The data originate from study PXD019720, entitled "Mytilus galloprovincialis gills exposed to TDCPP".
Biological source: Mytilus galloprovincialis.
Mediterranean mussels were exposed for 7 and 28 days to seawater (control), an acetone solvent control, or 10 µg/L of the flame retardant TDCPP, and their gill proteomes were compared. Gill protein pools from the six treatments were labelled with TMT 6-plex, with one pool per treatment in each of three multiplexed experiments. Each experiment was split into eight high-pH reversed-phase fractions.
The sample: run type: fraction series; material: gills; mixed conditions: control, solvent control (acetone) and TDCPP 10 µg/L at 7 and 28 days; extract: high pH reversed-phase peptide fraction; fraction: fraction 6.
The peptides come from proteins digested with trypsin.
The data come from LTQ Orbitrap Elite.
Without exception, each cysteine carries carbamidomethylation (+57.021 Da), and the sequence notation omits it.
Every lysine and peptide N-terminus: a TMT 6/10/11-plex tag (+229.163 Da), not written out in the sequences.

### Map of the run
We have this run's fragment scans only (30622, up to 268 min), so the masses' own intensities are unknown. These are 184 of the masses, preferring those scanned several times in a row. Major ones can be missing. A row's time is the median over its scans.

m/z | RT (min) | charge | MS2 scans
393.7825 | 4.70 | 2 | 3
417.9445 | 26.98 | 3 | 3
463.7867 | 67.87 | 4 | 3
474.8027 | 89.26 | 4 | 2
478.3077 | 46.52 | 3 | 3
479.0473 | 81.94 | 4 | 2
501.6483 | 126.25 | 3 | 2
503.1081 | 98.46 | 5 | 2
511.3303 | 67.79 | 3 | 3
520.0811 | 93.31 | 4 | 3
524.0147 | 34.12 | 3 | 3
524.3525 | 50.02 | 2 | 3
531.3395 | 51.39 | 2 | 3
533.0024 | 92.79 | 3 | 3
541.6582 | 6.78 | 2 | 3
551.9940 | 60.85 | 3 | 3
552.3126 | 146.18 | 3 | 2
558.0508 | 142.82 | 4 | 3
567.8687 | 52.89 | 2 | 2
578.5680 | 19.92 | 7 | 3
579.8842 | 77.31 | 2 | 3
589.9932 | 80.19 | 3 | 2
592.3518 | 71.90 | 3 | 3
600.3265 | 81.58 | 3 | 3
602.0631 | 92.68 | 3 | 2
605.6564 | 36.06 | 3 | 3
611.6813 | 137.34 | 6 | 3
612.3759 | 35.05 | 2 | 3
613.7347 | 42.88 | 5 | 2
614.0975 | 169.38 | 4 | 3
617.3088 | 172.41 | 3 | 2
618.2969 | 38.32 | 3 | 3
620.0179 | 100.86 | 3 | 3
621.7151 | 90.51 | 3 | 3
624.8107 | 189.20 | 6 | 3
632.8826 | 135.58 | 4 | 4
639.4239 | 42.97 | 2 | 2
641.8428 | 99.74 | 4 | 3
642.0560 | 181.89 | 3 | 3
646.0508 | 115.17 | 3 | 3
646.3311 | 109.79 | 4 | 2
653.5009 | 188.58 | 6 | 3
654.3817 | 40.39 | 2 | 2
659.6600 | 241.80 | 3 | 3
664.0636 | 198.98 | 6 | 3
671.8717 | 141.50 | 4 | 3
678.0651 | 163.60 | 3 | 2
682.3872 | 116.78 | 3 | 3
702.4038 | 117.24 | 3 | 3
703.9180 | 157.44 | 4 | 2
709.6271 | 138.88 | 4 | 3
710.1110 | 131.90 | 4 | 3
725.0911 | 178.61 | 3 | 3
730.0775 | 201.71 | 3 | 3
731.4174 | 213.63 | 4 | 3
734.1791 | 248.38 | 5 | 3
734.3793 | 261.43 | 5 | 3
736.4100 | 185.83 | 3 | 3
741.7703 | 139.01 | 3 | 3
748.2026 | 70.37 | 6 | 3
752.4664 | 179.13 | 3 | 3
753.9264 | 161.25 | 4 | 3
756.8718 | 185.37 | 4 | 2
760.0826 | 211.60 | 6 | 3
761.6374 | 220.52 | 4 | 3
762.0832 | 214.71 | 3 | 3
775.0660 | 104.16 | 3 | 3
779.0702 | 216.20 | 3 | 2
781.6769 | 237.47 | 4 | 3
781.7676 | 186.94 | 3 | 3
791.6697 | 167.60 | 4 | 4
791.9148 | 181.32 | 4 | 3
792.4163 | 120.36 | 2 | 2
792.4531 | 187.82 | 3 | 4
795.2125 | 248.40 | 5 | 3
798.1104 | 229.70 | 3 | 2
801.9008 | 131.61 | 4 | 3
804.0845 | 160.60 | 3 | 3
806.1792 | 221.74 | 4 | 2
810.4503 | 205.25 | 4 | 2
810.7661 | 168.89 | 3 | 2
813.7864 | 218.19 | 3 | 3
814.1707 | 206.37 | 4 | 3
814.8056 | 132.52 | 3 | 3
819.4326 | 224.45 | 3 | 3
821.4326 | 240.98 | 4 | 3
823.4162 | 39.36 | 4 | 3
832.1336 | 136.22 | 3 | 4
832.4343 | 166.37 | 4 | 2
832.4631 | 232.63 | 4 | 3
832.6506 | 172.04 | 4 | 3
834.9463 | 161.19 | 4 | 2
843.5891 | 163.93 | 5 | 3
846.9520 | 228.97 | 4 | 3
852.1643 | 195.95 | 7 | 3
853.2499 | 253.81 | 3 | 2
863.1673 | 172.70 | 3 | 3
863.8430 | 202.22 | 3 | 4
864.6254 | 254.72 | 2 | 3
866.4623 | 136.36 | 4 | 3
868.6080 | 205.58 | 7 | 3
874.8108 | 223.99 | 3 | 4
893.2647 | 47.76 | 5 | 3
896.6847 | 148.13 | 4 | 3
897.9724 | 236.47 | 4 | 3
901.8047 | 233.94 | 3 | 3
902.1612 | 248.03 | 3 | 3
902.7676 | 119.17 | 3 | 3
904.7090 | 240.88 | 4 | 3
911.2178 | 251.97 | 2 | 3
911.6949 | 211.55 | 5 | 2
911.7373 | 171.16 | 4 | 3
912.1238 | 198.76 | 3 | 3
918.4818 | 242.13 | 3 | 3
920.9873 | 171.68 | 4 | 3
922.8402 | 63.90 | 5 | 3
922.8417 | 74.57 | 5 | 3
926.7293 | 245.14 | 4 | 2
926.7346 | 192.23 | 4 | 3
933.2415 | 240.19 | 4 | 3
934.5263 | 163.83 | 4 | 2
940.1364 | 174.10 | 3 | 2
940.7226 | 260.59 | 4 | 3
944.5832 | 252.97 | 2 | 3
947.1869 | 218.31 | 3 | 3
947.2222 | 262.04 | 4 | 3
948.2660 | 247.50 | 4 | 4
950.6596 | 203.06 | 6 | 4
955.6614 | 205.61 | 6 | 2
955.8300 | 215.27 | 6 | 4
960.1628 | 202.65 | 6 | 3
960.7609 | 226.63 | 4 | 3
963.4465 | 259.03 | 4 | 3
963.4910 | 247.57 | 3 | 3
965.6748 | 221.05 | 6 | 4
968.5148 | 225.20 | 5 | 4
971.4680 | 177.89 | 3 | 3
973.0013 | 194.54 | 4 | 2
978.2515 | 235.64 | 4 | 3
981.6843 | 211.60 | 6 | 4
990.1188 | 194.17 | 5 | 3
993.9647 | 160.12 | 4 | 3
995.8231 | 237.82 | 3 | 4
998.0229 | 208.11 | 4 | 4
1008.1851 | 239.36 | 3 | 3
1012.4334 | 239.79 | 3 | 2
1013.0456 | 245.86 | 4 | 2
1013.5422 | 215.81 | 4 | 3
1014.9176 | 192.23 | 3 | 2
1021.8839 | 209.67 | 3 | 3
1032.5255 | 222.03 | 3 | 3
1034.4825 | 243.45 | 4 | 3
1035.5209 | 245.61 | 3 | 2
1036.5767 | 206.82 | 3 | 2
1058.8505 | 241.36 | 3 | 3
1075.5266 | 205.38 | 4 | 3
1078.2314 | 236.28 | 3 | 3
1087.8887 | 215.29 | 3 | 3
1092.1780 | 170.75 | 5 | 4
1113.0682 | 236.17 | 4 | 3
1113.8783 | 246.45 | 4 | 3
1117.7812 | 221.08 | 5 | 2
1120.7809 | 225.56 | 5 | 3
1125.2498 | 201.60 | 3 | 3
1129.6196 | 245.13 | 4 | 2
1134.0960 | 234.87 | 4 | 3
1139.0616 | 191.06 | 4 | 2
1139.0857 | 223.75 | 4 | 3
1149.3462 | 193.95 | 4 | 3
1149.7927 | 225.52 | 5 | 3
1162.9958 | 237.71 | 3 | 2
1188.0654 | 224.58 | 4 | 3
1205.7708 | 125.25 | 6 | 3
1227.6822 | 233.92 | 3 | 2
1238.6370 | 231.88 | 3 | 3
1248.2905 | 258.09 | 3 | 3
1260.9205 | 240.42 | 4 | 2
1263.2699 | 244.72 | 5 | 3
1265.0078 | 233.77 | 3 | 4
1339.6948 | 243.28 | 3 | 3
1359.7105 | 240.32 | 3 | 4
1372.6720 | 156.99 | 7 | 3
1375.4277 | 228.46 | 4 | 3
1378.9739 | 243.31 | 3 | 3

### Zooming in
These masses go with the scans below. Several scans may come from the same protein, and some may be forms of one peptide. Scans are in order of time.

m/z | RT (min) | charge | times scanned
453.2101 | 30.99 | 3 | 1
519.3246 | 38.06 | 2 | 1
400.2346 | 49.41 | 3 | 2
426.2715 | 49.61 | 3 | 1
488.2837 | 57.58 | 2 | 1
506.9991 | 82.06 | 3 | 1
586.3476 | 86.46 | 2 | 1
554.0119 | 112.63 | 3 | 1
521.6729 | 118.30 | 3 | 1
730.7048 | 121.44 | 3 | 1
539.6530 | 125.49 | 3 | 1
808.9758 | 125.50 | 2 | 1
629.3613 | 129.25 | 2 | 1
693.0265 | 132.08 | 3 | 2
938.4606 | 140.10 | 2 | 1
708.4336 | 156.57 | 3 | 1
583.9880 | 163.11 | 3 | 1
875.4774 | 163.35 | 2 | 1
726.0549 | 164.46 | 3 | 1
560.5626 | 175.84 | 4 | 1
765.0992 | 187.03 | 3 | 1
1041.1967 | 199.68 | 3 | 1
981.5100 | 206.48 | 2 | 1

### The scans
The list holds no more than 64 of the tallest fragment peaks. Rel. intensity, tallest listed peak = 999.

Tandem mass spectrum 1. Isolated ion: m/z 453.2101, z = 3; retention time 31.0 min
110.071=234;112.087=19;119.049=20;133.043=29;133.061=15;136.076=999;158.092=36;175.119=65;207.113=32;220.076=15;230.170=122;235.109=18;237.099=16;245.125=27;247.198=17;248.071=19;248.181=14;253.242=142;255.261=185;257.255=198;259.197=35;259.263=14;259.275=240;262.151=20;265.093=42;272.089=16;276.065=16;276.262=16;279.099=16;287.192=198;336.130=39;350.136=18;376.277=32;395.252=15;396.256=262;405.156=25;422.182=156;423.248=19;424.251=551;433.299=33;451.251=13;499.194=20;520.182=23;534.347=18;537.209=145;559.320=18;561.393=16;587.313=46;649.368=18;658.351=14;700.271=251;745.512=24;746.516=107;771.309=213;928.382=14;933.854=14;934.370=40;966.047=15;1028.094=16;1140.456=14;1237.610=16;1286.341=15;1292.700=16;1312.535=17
Fragment matches: 175.119 y1 +R | 262.151 y2 +S | 422.182 y3 +C | 537.209 y4 +D | 700.271 y5 +Y | 771.309 y6 +A | 934.370 y7 +Y | 287.192 b1 +G | 424.251 b2 +H | 587.313 b3 +Y | 658.351 b4 +A | 158.092 y1-17 | 245.125 y2-17 | 405.156 y3-17 | 520.182 y4-17 | 259.197 a1 | 396.256 a2 | 559.320 a3 | 207.113 internal YA-28 | 220.076 internal CS-28 | 235.109 internal YA | 248.071 internal CS | 276.065 internal DC | 279.099 internal YD | 350.136 internal AYD | 110.071 imm. H | 112.087 imm. R-17 | 133.043 imm. C(cam) | 136.076 imm. Y | 230.170 tag ion
Match: GHYAYDCSR, 99%

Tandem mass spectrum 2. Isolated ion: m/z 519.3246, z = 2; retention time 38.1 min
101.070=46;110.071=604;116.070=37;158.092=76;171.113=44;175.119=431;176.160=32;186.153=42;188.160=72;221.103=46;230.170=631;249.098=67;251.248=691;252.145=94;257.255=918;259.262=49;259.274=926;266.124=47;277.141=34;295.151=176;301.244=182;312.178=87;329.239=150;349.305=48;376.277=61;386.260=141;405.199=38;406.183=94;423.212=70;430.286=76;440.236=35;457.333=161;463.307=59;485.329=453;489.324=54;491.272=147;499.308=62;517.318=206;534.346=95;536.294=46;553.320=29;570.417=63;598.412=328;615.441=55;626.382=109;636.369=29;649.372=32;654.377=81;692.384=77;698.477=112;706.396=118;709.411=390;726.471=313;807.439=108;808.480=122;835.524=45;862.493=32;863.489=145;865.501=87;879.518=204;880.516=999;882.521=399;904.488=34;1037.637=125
Fragment matches: 175.119 y1 +R | 312.178 y2 +H | 440.236 y3 +Q | 553.320 y4 +I | 709.411 y6 +GV | 329.239 b1 +V | 386.260 b2 +G | 485.329 b3 +V | 598.412 b4 +I | 726.471 b5 +Q | 158.092 y1-17 | 295.151 y2-17 | 423.212 y3-17 | 536.294 y4-17 | 692.384 y6-17 | 301.244 a1 | 457.333 a3 | 570.417 a4 | 698.477 a5 | 1037.637 parent | 101.070 imm. Q | 110.071 imm. H | 230.170 tag ion
Match: VGVIQHR, 99%

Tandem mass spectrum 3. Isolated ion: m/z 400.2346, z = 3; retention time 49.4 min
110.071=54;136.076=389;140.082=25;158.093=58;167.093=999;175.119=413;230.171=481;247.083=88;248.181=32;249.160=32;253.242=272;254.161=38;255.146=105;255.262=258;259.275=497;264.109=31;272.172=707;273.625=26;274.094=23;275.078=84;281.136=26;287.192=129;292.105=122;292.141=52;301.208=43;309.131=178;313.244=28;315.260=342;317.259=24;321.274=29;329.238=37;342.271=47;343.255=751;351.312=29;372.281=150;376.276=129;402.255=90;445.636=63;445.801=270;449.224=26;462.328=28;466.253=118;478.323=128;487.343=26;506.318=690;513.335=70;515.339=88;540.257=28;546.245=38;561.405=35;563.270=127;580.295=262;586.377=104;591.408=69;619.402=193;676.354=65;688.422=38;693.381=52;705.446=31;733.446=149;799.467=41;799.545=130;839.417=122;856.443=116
Fragment matches: 175.119 y1 +R | 693.381 y6 | 856.443 y7 +Y | 343.255 b1 +L | 506.318 b2 +Y | 158.093 y1-17 | 676.354 y6-17 | 839.417 y7-17 | 315.260 a1 | 478.323 a2 | 136.076 imm. Y | 230.171 tag ion
Match: LYTFGGRR, 35%

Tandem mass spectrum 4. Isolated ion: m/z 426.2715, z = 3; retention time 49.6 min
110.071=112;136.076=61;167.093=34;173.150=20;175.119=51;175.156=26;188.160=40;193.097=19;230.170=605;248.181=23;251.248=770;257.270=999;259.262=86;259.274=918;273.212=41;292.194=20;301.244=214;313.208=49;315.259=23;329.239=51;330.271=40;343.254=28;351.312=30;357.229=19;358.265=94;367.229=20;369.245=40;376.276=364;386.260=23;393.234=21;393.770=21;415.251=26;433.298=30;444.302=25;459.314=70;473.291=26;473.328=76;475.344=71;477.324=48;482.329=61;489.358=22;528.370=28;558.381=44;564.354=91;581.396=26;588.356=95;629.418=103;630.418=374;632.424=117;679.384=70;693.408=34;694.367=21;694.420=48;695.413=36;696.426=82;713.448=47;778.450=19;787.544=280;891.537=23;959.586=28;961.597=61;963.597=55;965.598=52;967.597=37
Fragment matches: 376.276 y1 +K | 477.324 y2 +T | 564.354 y3 +S | 679.384 y4 +D | 778.450 y5 +V | 891.537 y6 +L | 713.448 b4 | 357.229 b4^2 | 358.265 y1-18 | 459.314 y2-18 | 482.329 b2-17 | 581.396 b3-17 | 696.426 b4-17 | 230.170 tag ion
Match: RLVDSTK, 90%

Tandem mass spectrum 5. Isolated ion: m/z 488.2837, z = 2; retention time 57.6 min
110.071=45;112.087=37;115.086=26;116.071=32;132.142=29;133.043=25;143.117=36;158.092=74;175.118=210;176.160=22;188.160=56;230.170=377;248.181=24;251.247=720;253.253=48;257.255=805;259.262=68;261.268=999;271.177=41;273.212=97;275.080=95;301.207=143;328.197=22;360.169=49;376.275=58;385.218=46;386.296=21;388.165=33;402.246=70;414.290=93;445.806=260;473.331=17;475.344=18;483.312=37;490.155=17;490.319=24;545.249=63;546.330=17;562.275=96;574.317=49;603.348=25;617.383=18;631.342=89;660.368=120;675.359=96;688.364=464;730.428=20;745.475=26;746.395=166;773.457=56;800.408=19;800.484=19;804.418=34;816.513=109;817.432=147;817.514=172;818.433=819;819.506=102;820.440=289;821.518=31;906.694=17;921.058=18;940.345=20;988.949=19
Fragment matches: 175.118 y1 +R | 402.246 y4 +GGI | 562.275 y5 +C | 675.359 y6 +I | 301.207 b1 +A | 414.290 b2 +I | 574.317 b3 +C | 631.342 b4 +G | 688.364 b5 +G | 158.092 y1-17 | 271.177 y2-17 | 328.197 y3-17 | 385.218 y4-17 | 545.249 y5-17 | 273.212 a1 | 386.296 a2 | 546.330 a3 | 603.348 a4 | 660.368 a5 | 275.080 internal CGG | 388.165 internal ICGG | 112.087 imm. R-17 | 133.043 imm. C(cam) | 230.170 tag ion
Match: AICGGIR, 99%

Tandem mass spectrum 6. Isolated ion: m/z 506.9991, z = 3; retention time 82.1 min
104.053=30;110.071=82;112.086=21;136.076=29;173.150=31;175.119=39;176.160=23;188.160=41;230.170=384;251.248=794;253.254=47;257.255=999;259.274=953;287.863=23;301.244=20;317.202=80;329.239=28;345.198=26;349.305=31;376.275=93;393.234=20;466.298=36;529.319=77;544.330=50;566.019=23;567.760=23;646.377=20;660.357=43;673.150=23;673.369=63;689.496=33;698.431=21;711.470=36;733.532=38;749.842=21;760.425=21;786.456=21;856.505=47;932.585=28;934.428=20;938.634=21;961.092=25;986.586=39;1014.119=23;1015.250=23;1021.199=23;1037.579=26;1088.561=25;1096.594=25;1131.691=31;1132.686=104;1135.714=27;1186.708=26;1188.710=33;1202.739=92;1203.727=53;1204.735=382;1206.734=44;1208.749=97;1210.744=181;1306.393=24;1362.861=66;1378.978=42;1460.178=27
Fragment matches: 376.275 y1 +K | 733.532 y2 +K | 317.202 b1 +S | 544.330 b3 +IN | 673.369 b4 +E | 786.456 b5 +L | 230.170 tag ion
Match: SINELKK, 90%

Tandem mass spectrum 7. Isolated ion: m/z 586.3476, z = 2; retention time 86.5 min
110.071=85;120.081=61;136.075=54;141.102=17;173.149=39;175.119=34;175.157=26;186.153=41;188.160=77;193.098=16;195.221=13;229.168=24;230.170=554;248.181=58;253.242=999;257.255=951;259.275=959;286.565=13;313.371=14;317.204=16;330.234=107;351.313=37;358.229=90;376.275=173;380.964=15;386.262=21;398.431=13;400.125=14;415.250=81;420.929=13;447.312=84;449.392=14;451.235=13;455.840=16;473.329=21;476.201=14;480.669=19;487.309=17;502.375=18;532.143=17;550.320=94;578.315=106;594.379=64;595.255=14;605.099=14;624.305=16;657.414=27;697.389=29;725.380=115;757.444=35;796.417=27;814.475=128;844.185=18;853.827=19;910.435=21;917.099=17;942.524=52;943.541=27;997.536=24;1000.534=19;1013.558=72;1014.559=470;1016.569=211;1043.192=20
Fragment matches: none made
Match: unknown

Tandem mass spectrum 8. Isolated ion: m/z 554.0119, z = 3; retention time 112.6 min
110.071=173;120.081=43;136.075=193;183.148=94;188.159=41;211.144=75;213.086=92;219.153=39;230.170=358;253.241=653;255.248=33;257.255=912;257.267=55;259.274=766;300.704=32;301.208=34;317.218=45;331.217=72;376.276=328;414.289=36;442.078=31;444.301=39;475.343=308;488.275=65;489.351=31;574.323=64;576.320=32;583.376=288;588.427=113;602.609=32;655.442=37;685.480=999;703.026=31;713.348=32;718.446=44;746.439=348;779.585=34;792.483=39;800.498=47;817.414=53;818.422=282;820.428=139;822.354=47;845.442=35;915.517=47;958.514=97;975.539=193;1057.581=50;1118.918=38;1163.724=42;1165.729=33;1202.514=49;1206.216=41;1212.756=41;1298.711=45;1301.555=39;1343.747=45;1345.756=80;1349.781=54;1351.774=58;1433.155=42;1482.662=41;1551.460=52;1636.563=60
Fragment matches: 376.276 y1 +K | 475.343 y2 +V | 588.427 y3 +L | 685.480 y4 +P | 331.217 b1 +T | 444.301 b2 +I | 300.704 b3^2 +R | 975.539 b6 +YPD | 488.275 b6^2 | 583.376 b3-17 | 746.439 b4-17 | 958.514 b6-17 | 136.075 imm. Y | 230.170 tag ion
Match: TIRYPDPLVK, 99%

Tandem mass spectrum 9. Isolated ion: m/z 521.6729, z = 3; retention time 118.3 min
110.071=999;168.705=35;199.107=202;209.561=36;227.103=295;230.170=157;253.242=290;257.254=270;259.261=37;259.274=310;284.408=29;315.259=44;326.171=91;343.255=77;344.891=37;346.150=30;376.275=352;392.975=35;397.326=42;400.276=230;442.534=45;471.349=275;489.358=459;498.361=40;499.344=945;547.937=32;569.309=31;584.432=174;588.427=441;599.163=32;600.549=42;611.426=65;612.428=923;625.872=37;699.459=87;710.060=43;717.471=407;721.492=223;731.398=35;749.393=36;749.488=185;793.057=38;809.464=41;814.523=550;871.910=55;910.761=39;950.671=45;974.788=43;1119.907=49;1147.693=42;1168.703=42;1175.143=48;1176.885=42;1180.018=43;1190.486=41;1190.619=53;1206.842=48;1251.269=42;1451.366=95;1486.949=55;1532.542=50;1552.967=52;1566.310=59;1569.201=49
Fragment matches: 376.275 y1 +K | 489.358 y2 +L | 588.427 y3 +V | 717.471 y4 +E | 814.523 y5 +P | 343.255 b1 +I | 400.276 b2 +G | 499.344 b3 +V | 612.428 b4 +L | 749.488 b5 +H | 699.459 y4-18 | 315.259 a1 | 471.349 a3 | 584.432 a4 | 721.492 a5 | 199.107 internal PE-28 | 227.103 internal PE | 326.171 internal PEV | 110.071 imm. H | 230.170 tag ion
Match: IGVLHPEVLK, 99%

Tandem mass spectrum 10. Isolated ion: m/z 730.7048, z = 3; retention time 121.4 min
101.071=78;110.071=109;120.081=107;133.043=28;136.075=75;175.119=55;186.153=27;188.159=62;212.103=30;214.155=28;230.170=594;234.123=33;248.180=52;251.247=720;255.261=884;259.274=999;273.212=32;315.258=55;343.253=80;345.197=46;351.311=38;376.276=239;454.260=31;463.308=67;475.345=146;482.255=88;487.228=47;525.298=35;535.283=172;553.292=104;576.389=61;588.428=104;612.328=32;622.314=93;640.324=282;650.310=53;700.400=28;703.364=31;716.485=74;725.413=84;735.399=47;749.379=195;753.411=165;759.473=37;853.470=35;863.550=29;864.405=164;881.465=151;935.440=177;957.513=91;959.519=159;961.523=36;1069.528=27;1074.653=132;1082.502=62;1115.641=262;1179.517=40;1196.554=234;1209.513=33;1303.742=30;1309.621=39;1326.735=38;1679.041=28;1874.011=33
Fragment matches: 175.119 y1 +R | 535.283 y5 | 650.310 y6 +D | 749.379 y7 +V | 864.405 y8 +D | 935.440 y9 +A | 1082.502 y10 +F | 1196.554 y11 +N | 345.197 b1 +D | 482.255 b2 +H | 553.292 b3 +A | 640.324 b4 +S | 753.411 b5 +I | 881.465 b6 +Q | 1179.517 y11-17 | 622.314 b4-18 | 735.399 b5-18 | 454.260 a2 | 525.298 a3 | 612.328 a4 | 725.413 a5 | 853.470 a6 | 101.071 imm. Q | 110.071 imm. H | 120.081 imm. F | 230.170 tag ion
Match: DHASIQINFADVDTTTGR, 99%

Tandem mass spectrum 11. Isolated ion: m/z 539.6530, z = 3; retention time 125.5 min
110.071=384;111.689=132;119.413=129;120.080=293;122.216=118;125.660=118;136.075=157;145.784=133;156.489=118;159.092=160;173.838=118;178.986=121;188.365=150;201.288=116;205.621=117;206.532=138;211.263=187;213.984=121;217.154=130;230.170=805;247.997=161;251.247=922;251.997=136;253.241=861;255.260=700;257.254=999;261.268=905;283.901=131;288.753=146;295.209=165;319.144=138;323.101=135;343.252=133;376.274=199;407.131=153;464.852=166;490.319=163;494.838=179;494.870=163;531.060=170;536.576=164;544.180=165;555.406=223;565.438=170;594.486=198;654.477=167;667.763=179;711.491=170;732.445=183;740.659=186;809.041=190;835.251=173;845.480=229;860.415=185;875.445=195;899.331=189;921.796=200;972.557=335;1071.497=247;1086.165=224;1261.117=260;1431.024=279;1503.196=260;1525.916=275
Fragment matches: 376.274 y1 +K | 217.154 y2^2 +G | 343.252 b1 +I | 555.406 b3 +LV | 654.477 b4 +V | 711.491 b5 +G | 230.170 tag ion
Match: ILVVGPCESGK, 90%

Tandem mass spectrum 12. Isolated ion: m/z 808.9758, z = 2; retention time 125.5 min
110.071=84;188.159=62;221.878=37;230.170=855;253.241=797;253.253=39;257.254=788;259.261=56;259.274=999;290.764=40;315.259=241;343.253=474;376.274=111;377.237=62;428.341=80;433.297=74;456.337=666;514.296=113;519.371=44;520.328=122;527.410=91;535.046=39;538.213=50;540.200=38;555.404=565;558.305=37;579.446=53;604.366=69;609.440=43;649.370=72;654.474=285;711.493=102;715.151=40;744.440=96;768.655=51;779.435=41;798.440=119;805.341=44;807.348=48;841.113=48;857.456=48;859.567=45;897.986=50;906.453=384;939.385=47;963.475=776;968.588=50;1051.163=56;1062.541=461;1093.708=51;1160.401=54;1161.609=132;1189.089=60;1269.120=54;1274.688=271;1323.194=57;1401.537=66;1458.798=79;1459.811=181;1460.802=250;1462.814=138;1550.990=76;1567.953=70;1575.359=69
The same neutral mass as scan 11, at another charge and at about the same time. The peaks in common include scan 11's b1, b3, b4, b5 and y1.
Fragment matches: 376.274 y1 +K | 433.297 y2 +G | 520.328 y3 +S | 649.370 y4 +E | 906.453 y6 +PC | 963.475 y7 +G | 1062.541 y8 +V | 1161.609 y9 +V | 1274.688 y10 +L | 343.253 b1 +I | 456.337 b2 +L | 555.404 b3 +V | 654.474 b4 +V | 711.493 b5 +G | 315.259 a1 | 428.341 a2 | 527.410 a3 | 230.170 tag ion
Match: ILVVGPCESGK, 99%

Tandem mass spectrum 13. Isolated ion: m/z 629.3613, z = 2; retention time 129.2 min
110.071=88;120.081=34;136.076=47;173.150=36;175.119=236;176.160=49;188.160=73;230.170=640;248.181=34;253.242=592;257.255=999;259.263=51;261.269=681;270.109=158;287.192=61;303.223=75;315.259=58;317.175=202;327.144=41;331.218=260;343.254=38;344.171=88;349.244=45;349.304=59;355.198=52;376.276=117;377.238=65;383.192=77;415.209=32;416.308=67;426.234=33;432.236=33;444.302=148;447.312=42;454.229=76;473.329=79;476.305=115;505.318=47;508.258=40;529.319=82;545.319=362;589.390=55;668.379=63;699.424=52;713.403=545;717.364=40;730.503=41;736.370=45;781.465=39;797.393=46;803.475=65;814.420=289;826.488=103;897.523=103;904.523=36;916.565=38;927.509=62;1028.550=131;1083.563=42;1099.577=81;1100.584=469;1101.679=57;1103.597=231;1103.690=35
Fragment matches: 175.119 y1 +R | 432.236 y3 +AW | 545.319 y4 +I | 717.364 y6 +GD | 814.420 y7 +P | 927.509 y8 +L | 331.218 b1 +T | 444.302 b2 +L | 713.403 b5 +PGD | 826.488 b6 +I | 897.523 b7 +A | 344.171 y2-17 | 415.209 y3-17 | 797.393 y7-17 | 303.223 a1 | 416.308 a2 | 270.109 internal PGD | 383.192 internal LPGD | 454.229 internal PGDIA | 230.170 tag ion
Match: TLPGDIAWR, 99%

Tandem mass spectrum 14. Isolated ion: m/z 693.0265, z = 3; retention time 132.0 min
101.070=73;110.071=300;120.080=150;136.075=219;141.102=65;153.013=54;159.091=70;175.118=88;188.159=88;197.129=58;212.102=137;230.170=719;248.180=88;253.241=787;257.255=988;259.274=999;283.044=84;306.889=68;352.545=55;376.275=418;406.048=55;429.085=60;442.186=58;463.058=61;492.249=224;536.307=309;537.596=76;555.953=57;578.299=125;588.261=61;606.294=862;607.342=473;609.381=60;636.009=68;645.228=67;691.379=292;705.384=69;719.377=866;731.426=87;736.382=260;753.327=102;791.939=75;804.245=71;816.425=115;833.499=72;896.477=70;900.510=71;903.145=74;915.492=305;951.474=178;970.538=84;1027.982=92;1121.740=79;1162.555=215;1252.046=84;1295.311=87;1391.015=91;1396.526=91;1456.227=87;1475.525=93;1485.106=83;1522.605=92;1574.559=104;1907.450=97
Fragment matches: 376.275 y1 +K | 536.307 y2 +C | 607.342 y3 +A | 736.382 y4 +E | 951.474 y6 +SQ | 1162.555 y8 +PN | 492.249 b2 +MM | 606.294 b3 +N | 719.377 b4 +I | 816.425 b5 +P | 915.492 b6 +V | 578.299 a3 | 691.379 a4 | 101.070 imm. Q | 230.170 tag ion
Match: MMNIPVPNSQEACK, 99%

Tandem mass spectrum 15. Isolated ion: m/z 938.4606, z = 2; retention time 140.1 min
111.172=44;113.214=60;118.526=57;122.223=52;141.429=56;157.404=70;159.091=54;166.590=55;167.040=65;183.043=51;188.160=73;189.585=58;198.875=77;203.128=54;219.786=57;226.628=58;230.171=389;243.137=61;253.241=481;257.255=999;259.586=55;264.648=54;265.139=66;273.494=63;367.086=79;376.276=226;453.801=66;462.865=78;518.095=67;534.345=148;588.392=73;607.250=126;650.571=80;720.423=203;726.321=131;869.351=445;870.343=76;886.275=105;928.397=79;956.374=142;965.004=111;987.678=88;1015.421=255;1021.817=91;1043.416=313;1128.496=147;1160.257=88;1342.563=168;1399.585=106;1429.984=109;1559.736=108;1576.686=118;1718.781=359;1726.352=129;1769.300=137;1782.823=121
Fragment matches: 376.276 y1 +K | 534.345 y3 +GT | 720.423 y4 +W | 607.250 b3 +GCC | 869.351 b5 +FD | 956.374 b6 +S | 1043.416 b7 +S | 1342.563 b9 +IW | 1399.585 b10 +G | 1015.421 a7 | 159.091 imm. W | 230.171 tag ion
Match: GCCFDSSIWGTK, 99%

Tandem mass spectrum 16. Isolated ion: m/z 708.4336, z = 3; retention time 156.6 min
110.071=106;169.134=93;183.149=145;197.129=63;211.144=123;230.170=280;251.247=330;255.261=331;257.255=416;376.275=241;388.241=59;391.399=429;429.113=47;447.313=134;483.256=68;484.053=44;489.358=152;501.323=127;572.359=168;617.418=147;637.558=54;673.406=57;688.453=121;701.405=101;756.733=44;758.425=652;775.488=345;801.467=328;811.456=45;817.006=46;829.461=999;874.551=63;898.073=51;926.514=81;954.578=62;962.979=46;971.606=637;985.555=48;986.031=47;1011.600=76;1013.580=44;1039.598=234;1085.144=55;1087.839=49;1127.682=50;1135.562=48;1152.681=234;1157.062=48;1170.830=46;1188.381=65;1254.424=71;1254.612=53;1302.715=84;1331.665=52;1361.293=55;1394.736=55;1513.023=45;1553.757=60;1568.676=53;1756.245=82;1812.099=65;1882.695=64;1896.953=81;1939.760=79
Fragment matches: 376.275 y1 +K | 489.358 y2 +L | 617.418 y3 +Q | 688.453 y4 +A | 775.488 y5 +S | 874.551 y6 +V | 971.606 y7 +P | 388.241 b2 +GT | 501.323 b3 +I | 572.359 b4 +A | 701.405 b5 +E | 758.425 b6 +G | 829.461 b7 +A | 926.514 b8 +P | 1039.598 b9 +I | 1152.681 b10 +I | 954.578 y7-17 | 811.456 b7-18 | 673.406 a5 | 801.467 a7 | 1011.600 a9 | 169.134 internal PV-28 | 183.149 internal PI-28 | 197.129 internal PV | 211.144 internal PI | 483.256 internal PVSAQ | 230.170 tag ion
Match: GTIAEGAPIIPVSAQLK, 99%

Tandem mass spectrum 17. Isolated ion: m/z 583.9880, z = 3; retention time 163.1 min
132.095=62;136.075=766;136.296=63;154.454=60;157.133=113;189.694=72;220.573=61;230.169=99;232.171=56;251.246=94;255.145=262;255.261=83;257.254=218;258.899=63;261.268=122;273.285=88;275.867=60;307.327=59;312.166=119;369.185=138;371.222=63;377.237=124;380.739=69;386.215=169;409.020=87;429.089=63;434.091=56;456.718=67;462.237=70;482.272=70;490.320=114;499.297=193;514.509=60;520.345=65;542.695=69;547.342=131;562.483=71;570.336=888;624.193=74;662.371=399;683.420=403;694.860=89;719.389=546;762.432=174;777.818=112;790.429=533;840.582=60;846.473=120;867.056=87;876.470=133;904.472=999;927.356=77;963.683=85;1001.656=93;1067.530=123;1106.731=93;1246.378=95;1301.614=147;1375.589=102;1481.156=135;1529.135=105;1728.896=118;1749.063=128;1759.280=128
Fragment matches: 386.215 y4 | 499.297 y5 +L | 570.336 y6 +A | 683.420 y7 +I | 846.473 y8 +Y | 377.237 b1 +F | 490.320 b2 +L | 547.342 b3 +G | 662.371 b4 +D | 719.389 b5 +G | 790.429 b6 +A | 904.472 b7 +N | 1067.530 b8 +Y | 255.145 y2-17 | 312.166 y3-17 | 369.185 y4-17 | 482.272 y5-17 | 762.432 a6 | 876.470 a7 | 136.075 imm. Y | 230.169 tag ion
Match: FLGDGANYIALGGPR, 99%

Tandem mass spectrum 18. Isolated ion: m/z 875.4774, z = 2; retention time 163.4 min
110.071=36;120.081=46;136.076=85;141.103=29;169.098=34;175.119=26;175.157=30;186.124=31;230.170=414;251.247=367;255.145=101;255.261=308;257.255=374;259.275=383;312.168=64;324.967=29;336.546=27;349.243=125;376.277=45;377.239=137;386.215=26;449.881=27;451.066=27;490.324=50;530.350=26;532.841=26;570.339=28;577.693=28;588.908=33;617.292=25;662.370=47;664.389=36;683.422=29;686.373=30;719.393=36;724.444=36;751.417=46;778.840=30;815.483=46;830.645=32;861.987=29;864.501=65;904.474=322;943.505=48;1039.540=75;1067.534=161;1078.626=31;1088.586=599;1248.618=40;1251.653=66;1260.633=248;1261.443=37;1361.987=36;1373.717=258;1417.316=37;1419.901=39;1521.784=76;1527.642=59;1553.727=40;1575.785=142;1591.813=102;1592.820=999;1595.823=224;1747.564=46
The same neutral mass as scan 17, at another charge and at about the same time. Shared peaks include that scan's b2, b4, b5, b7, b8, y4, y6 and y7.
Fragment matches: 175.119 y1 +R | 386.215 y4 +GGP | 570.339 y6 +AL | 683.422 y7 +I | 1088.586 y11 | 1260.633 y13 +GD | 1373.717 y14 +L | 377.239 b1 +F | 490.324 b2 +L | 662.370 b4 +GD | 719.393 b5 +G | 904.474 b7 +AN | 1067.534 b8 +Y | 1251.653 b10 +IA | 255.145 y2-17 | 312.168 y3-17 | 943.505 y9-17 | 349.243 a1 | 1039.540 a8 | 120.081 imm. F | 136.076 imm. Y | 230.170 tag ion
Match: FLGDGANYIALGGPR, 99%

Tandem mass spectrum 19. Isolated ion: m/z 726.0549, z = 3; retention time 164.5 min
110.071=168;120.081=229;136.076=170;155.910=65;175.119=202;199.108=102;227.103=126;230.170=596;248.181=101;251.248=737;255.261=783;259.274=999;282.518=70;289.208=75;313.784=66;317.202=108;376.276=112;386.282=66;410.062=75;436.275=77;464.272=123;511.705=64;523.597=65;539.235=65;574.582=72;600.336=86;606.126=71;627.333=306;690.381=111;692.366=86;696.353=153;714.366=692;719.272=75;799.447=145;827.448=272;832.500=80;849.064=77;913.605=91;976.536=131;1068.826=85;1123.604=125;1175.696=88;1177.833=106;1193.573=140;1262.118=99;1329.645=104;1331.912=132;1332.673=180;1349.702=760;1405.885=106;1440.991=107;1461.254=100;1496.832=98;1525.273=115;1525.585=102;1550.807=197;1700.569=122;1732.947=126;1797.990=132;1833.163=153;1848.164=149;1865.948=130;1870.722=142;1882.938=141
Fragment matches: 175.119 y1 +R | 976.536 y5 | 1123.604 y6 +F | 1349.702 y8 +PE | 317.202 b1 +S | 464.272 b2 +F | 627.333 b3 +Y | 714.366 b4 +S | 827.448 b5 +L | 1329.645 b9 | 1332.673 y8-17 | 696.353 b4-18 | 289.208 a1 | 436.275 a2 | 120.081 imm. F | 136.076 imm. Y | 230.170 tag ion
Match: SFYSLPEFEEWKR, 99%

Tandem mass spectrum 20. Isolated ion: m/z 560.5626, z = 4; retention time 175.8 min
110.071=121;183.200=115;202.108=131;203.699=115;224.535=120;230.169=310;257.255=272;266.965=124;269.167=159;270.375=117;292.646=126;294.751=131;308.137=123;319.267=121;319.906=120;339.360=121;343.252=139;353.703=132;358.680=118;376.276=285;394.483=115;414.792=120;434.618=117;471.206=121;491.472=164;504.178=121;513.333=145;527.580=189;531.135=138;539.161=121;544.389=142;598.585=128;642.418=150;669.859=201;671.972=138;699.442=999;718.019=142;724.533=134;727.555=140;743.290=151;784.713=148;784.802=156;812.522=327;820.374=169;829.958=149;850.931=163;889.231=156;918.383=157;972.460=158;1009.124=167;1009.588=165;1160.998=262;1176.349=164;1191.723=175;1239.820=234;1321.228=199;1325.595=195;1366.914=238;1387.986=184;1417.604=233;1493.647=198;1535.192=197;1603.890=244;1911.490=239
Fragment matches: 376.276 y1 +K | 513.333 y2 +H | 343.252 b1 +I | 642.418 b3 +WL | 699.442 b4 +G | 812.522 b5 +L | 110.071 imm. H | 230.169 tag ion
Match: IWLGLVNEEQEWHK, 90%

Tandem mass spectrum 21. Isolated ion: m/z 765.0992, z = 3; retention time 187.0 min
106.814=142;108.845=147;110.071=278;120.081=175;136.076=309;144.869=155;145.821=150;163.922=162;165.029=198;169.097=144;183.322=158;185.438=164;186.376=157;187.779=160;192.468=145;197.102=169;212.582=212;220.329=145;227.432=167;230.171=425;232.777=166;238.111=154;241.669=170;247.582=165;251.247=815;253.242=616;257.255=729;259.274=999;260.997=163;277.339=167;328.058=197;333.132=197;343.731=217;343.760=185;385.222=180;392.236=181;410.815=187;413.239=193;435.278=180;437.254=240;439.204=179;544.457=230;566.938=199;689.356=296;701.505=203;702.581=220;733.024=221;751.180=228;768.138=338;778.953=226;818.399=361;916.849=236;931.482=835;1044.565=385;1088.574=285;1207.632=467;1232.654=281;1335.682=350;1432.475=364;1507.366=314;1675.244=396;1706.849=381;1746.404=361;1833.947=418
Fragment matches: 689.356 y6 | 818.399 y7 +E | 931.482 y8 +I | 1044.565 y9 +I | 1207.632 y10 +Y | 1335.682 y11 +Q | 1706.849 y14 +EEL | 385.222 y3-17 | 136.076 imm. Y | 230.171 tag ion
Match: KEELQYIIEEASNLR, 99%

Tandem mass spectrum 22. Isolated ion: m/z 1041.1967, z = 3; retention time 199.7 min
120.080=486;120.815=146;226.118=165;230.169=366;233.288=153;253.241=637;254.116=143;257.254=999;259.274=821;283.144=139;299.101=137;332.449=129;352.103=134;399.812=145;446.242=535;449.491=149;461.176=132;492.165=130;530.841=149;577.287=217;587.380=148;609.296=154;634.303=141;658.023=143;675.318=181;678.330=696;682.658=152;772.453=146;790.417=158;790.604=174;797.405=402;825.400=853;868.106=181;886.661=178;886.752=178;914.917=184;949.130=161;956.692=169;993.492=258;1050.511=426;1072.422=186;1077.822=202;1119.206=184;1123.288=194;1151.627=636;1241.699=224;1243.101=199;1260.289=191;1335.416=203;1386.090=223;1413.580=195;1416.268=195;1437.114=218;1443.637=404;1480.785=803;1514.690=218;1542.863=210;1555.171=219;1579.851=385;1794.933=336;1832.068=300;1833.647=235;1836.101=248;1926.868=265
Fragment matches: 283.144 y4^2 | 1151.627 y7 +KTQ | 1480.785 y10 +TID | 1579.851 y11 +V | 446.242 b2 +TD | 577.287 b3 +M | 678.330 b4 +T | 825.400 b5 +F | 993.492 b7 +PA | 1050.511 b8 +G | 1443.637 b11 +FMD | 675.318 y5-18 | 797.405 a5 | 226.118 internal PAG | 120.080 imm. F | 230.169 tag ion
Match: TDMTFPAGFMDVVTIDKTQENFR, 99%

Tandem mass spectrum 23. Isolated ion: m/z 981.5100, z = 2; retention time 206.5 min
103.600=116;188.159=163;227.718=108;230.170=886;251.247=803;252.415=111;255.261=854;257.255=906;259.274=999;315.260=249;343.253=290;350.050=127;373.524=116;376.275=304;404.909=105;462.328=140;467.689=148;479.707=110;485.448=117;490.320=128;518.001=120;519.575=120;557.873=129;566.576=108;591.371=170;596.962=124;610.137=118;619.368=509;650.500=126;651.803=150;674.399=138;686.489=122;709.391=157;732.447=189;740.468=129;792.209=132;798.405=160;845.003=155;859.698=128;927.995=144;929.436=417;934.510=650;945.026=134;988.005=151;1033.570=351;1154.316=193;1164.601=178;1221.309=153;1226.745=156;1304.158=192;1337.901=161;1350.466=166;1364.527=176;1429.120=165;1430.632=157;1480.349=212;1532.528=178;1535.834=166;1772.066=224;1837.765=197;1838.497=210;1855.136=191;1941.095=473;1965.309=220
Fragment matches: 376.275 y1 +K | 798.405 y4 +FCD | 929.436 y5 +M | 343.253 b1 +L | 490.320 b2 +F | 619.368 b3 +E | 732.447 b4 +I | 934.510 b6 +SD | 1033.570 b7 +V | 1164.601 b8 +M | 315.260 a1 | 462.328 a2 | 591.371 a3 | 230.170 tag ion
Match: LFEISDVMFCDK, 99%

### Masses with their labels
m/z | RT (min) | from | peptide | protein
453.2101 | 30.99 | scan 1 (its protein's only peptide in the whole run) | GHYAYDCSR | Splicing factor, arginine/serine-rich 7 (A0A8B6DCD8) (rests on one peptide)
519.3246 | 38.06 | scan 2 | VGVIQHR | 40S ribosomal protein S4 (A0A8B6FLH7)
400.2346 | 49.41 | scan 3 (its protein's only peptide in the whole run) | LYTFGGRR (only a guess) | Kelch-like protein 24/35 (A0A8B6DL17), if the peptide is right (rests on one peptide)
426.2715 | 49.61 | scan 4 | RLVDSTK | C2 domain-containing protein (A0A8B6FZ76)
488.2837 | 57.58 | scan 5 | AICGGIR | 40S ribosomal protein S21 (A0A8B6CK63)
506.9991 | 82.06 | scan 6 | SINELKK | Alanine--tRNA ligase (A0A8B6C9A5)
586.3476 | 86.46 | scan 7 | no label | -
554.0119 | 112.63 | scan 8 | TIRYPDPLVK | 40S ribosomal protein S4 (A0A8B6FLH7)
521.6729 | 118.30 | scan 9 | IGVLHPEVLK | Phenylalanyl-tRNA synthetase beta chain (A0A8B6DZJ3)
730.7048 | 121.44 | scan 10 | DHASIQINFADVDTTTGR | 40S ribosomal protein S21 (A0A8B6CK63)
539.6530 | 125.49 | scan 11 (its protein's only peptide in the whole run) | ILVVGPCESGK | Intraflagellar transport protein 22 homolog (A0A8B6GVU7) (rests on one peptide)
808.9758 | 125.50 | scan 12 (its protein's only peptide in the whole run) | ILVVGPCESGK | Intraflagellar transport protein 22 homolog (A0A8B6GVU7) (rests on one peptide)
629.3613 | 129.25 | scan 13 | TLPGDIAWR | Alanine--tRNA ligase (A0A8B6C9A5)
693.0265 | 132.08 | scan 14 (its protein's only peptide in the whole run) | MMNIPVPNSQEACK | Dolichyl-diphosphooligosaccharide--protein glycosyltransferase subunit 2 (A0A8B6DX16) (rests on one peptide)
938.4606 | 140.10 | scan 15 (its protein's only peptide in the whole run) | GCCFDSSIWGTK | P-type domain-containing protein (A0A8B6FWR7) (rests on one peptide)
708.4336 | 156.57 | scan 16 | GTIAEGAPIIPVSAQLK | protein-synthesizing GTPase (A0A8B6F9L7)
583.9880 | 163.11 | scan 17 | FLGDGANYIALGGPR | Integrin alpha 9 (A0A8B6HJY6)
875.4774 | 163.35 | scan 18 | FLGDGANYIALGGPR | Integrin alpha 9 (A0A8B6HJY6)
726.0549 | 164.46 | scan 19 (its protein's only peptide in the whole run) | SFYSLPEFEEWKR | DNA topoisomerase 2 (A0A8B6FY98) (rests on one peptide)
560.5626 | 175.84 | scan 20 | IWLGLVNEEQEWHK | C2 domain-containing protein (A0A8B6FZ76)
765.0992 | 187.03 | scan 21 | KEELQYIIEEASNLR | C2 domain-containing protein (A0A8B6FZ76)
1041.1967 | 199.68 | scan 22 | TDMTFPAGFMDVVTIDKTQENFR | 40S ribosomal protein S4 (A0A8B6FLH7)
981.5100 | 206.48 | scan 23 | LFEISDVMFCDK | Phenylalanyl-tRNA synthetase beta chain (A0A8B6DZJ3)

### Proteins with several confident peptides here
- Scans 2, 8 and 22: 3 peptides of 40S ribosomal protein S4 (MGAL_10B081526, A0A8B6FLH7). These scans cover residues 95-117, 163-172 and 209-215 of its 276 residues.
- Scans 4, 20 and 21: 3 peptides of C2 domain-containing protein (MGAL_10B067015, A0A8B6FZ76). These scans cover residues 128-142, 241-254 and 428-434 of its 1446 residues.
- Scans 5 and 10: 2 peptides of 40S ribosomal protein S21 (MGAL_10B049522, A0A8B6CK63). These scans cover residues 28-45 and 54-60 of its 83 residues.
- Scans 6 and 13: 2 peptides of Alanine--tRNA ligase (MGAL_10B044432, A0A8B6C9A5). These scans cover residues 404-412 and 769-775 of its 964 residues.
- Scans 9 and 23: 2 peptides of Phenylalanyl-tRNA synthetase beta chain (MGAL_10B012203, A0A8B6DZJ3). These scans cover residues 194-205 and 281-290 of its 309 residues.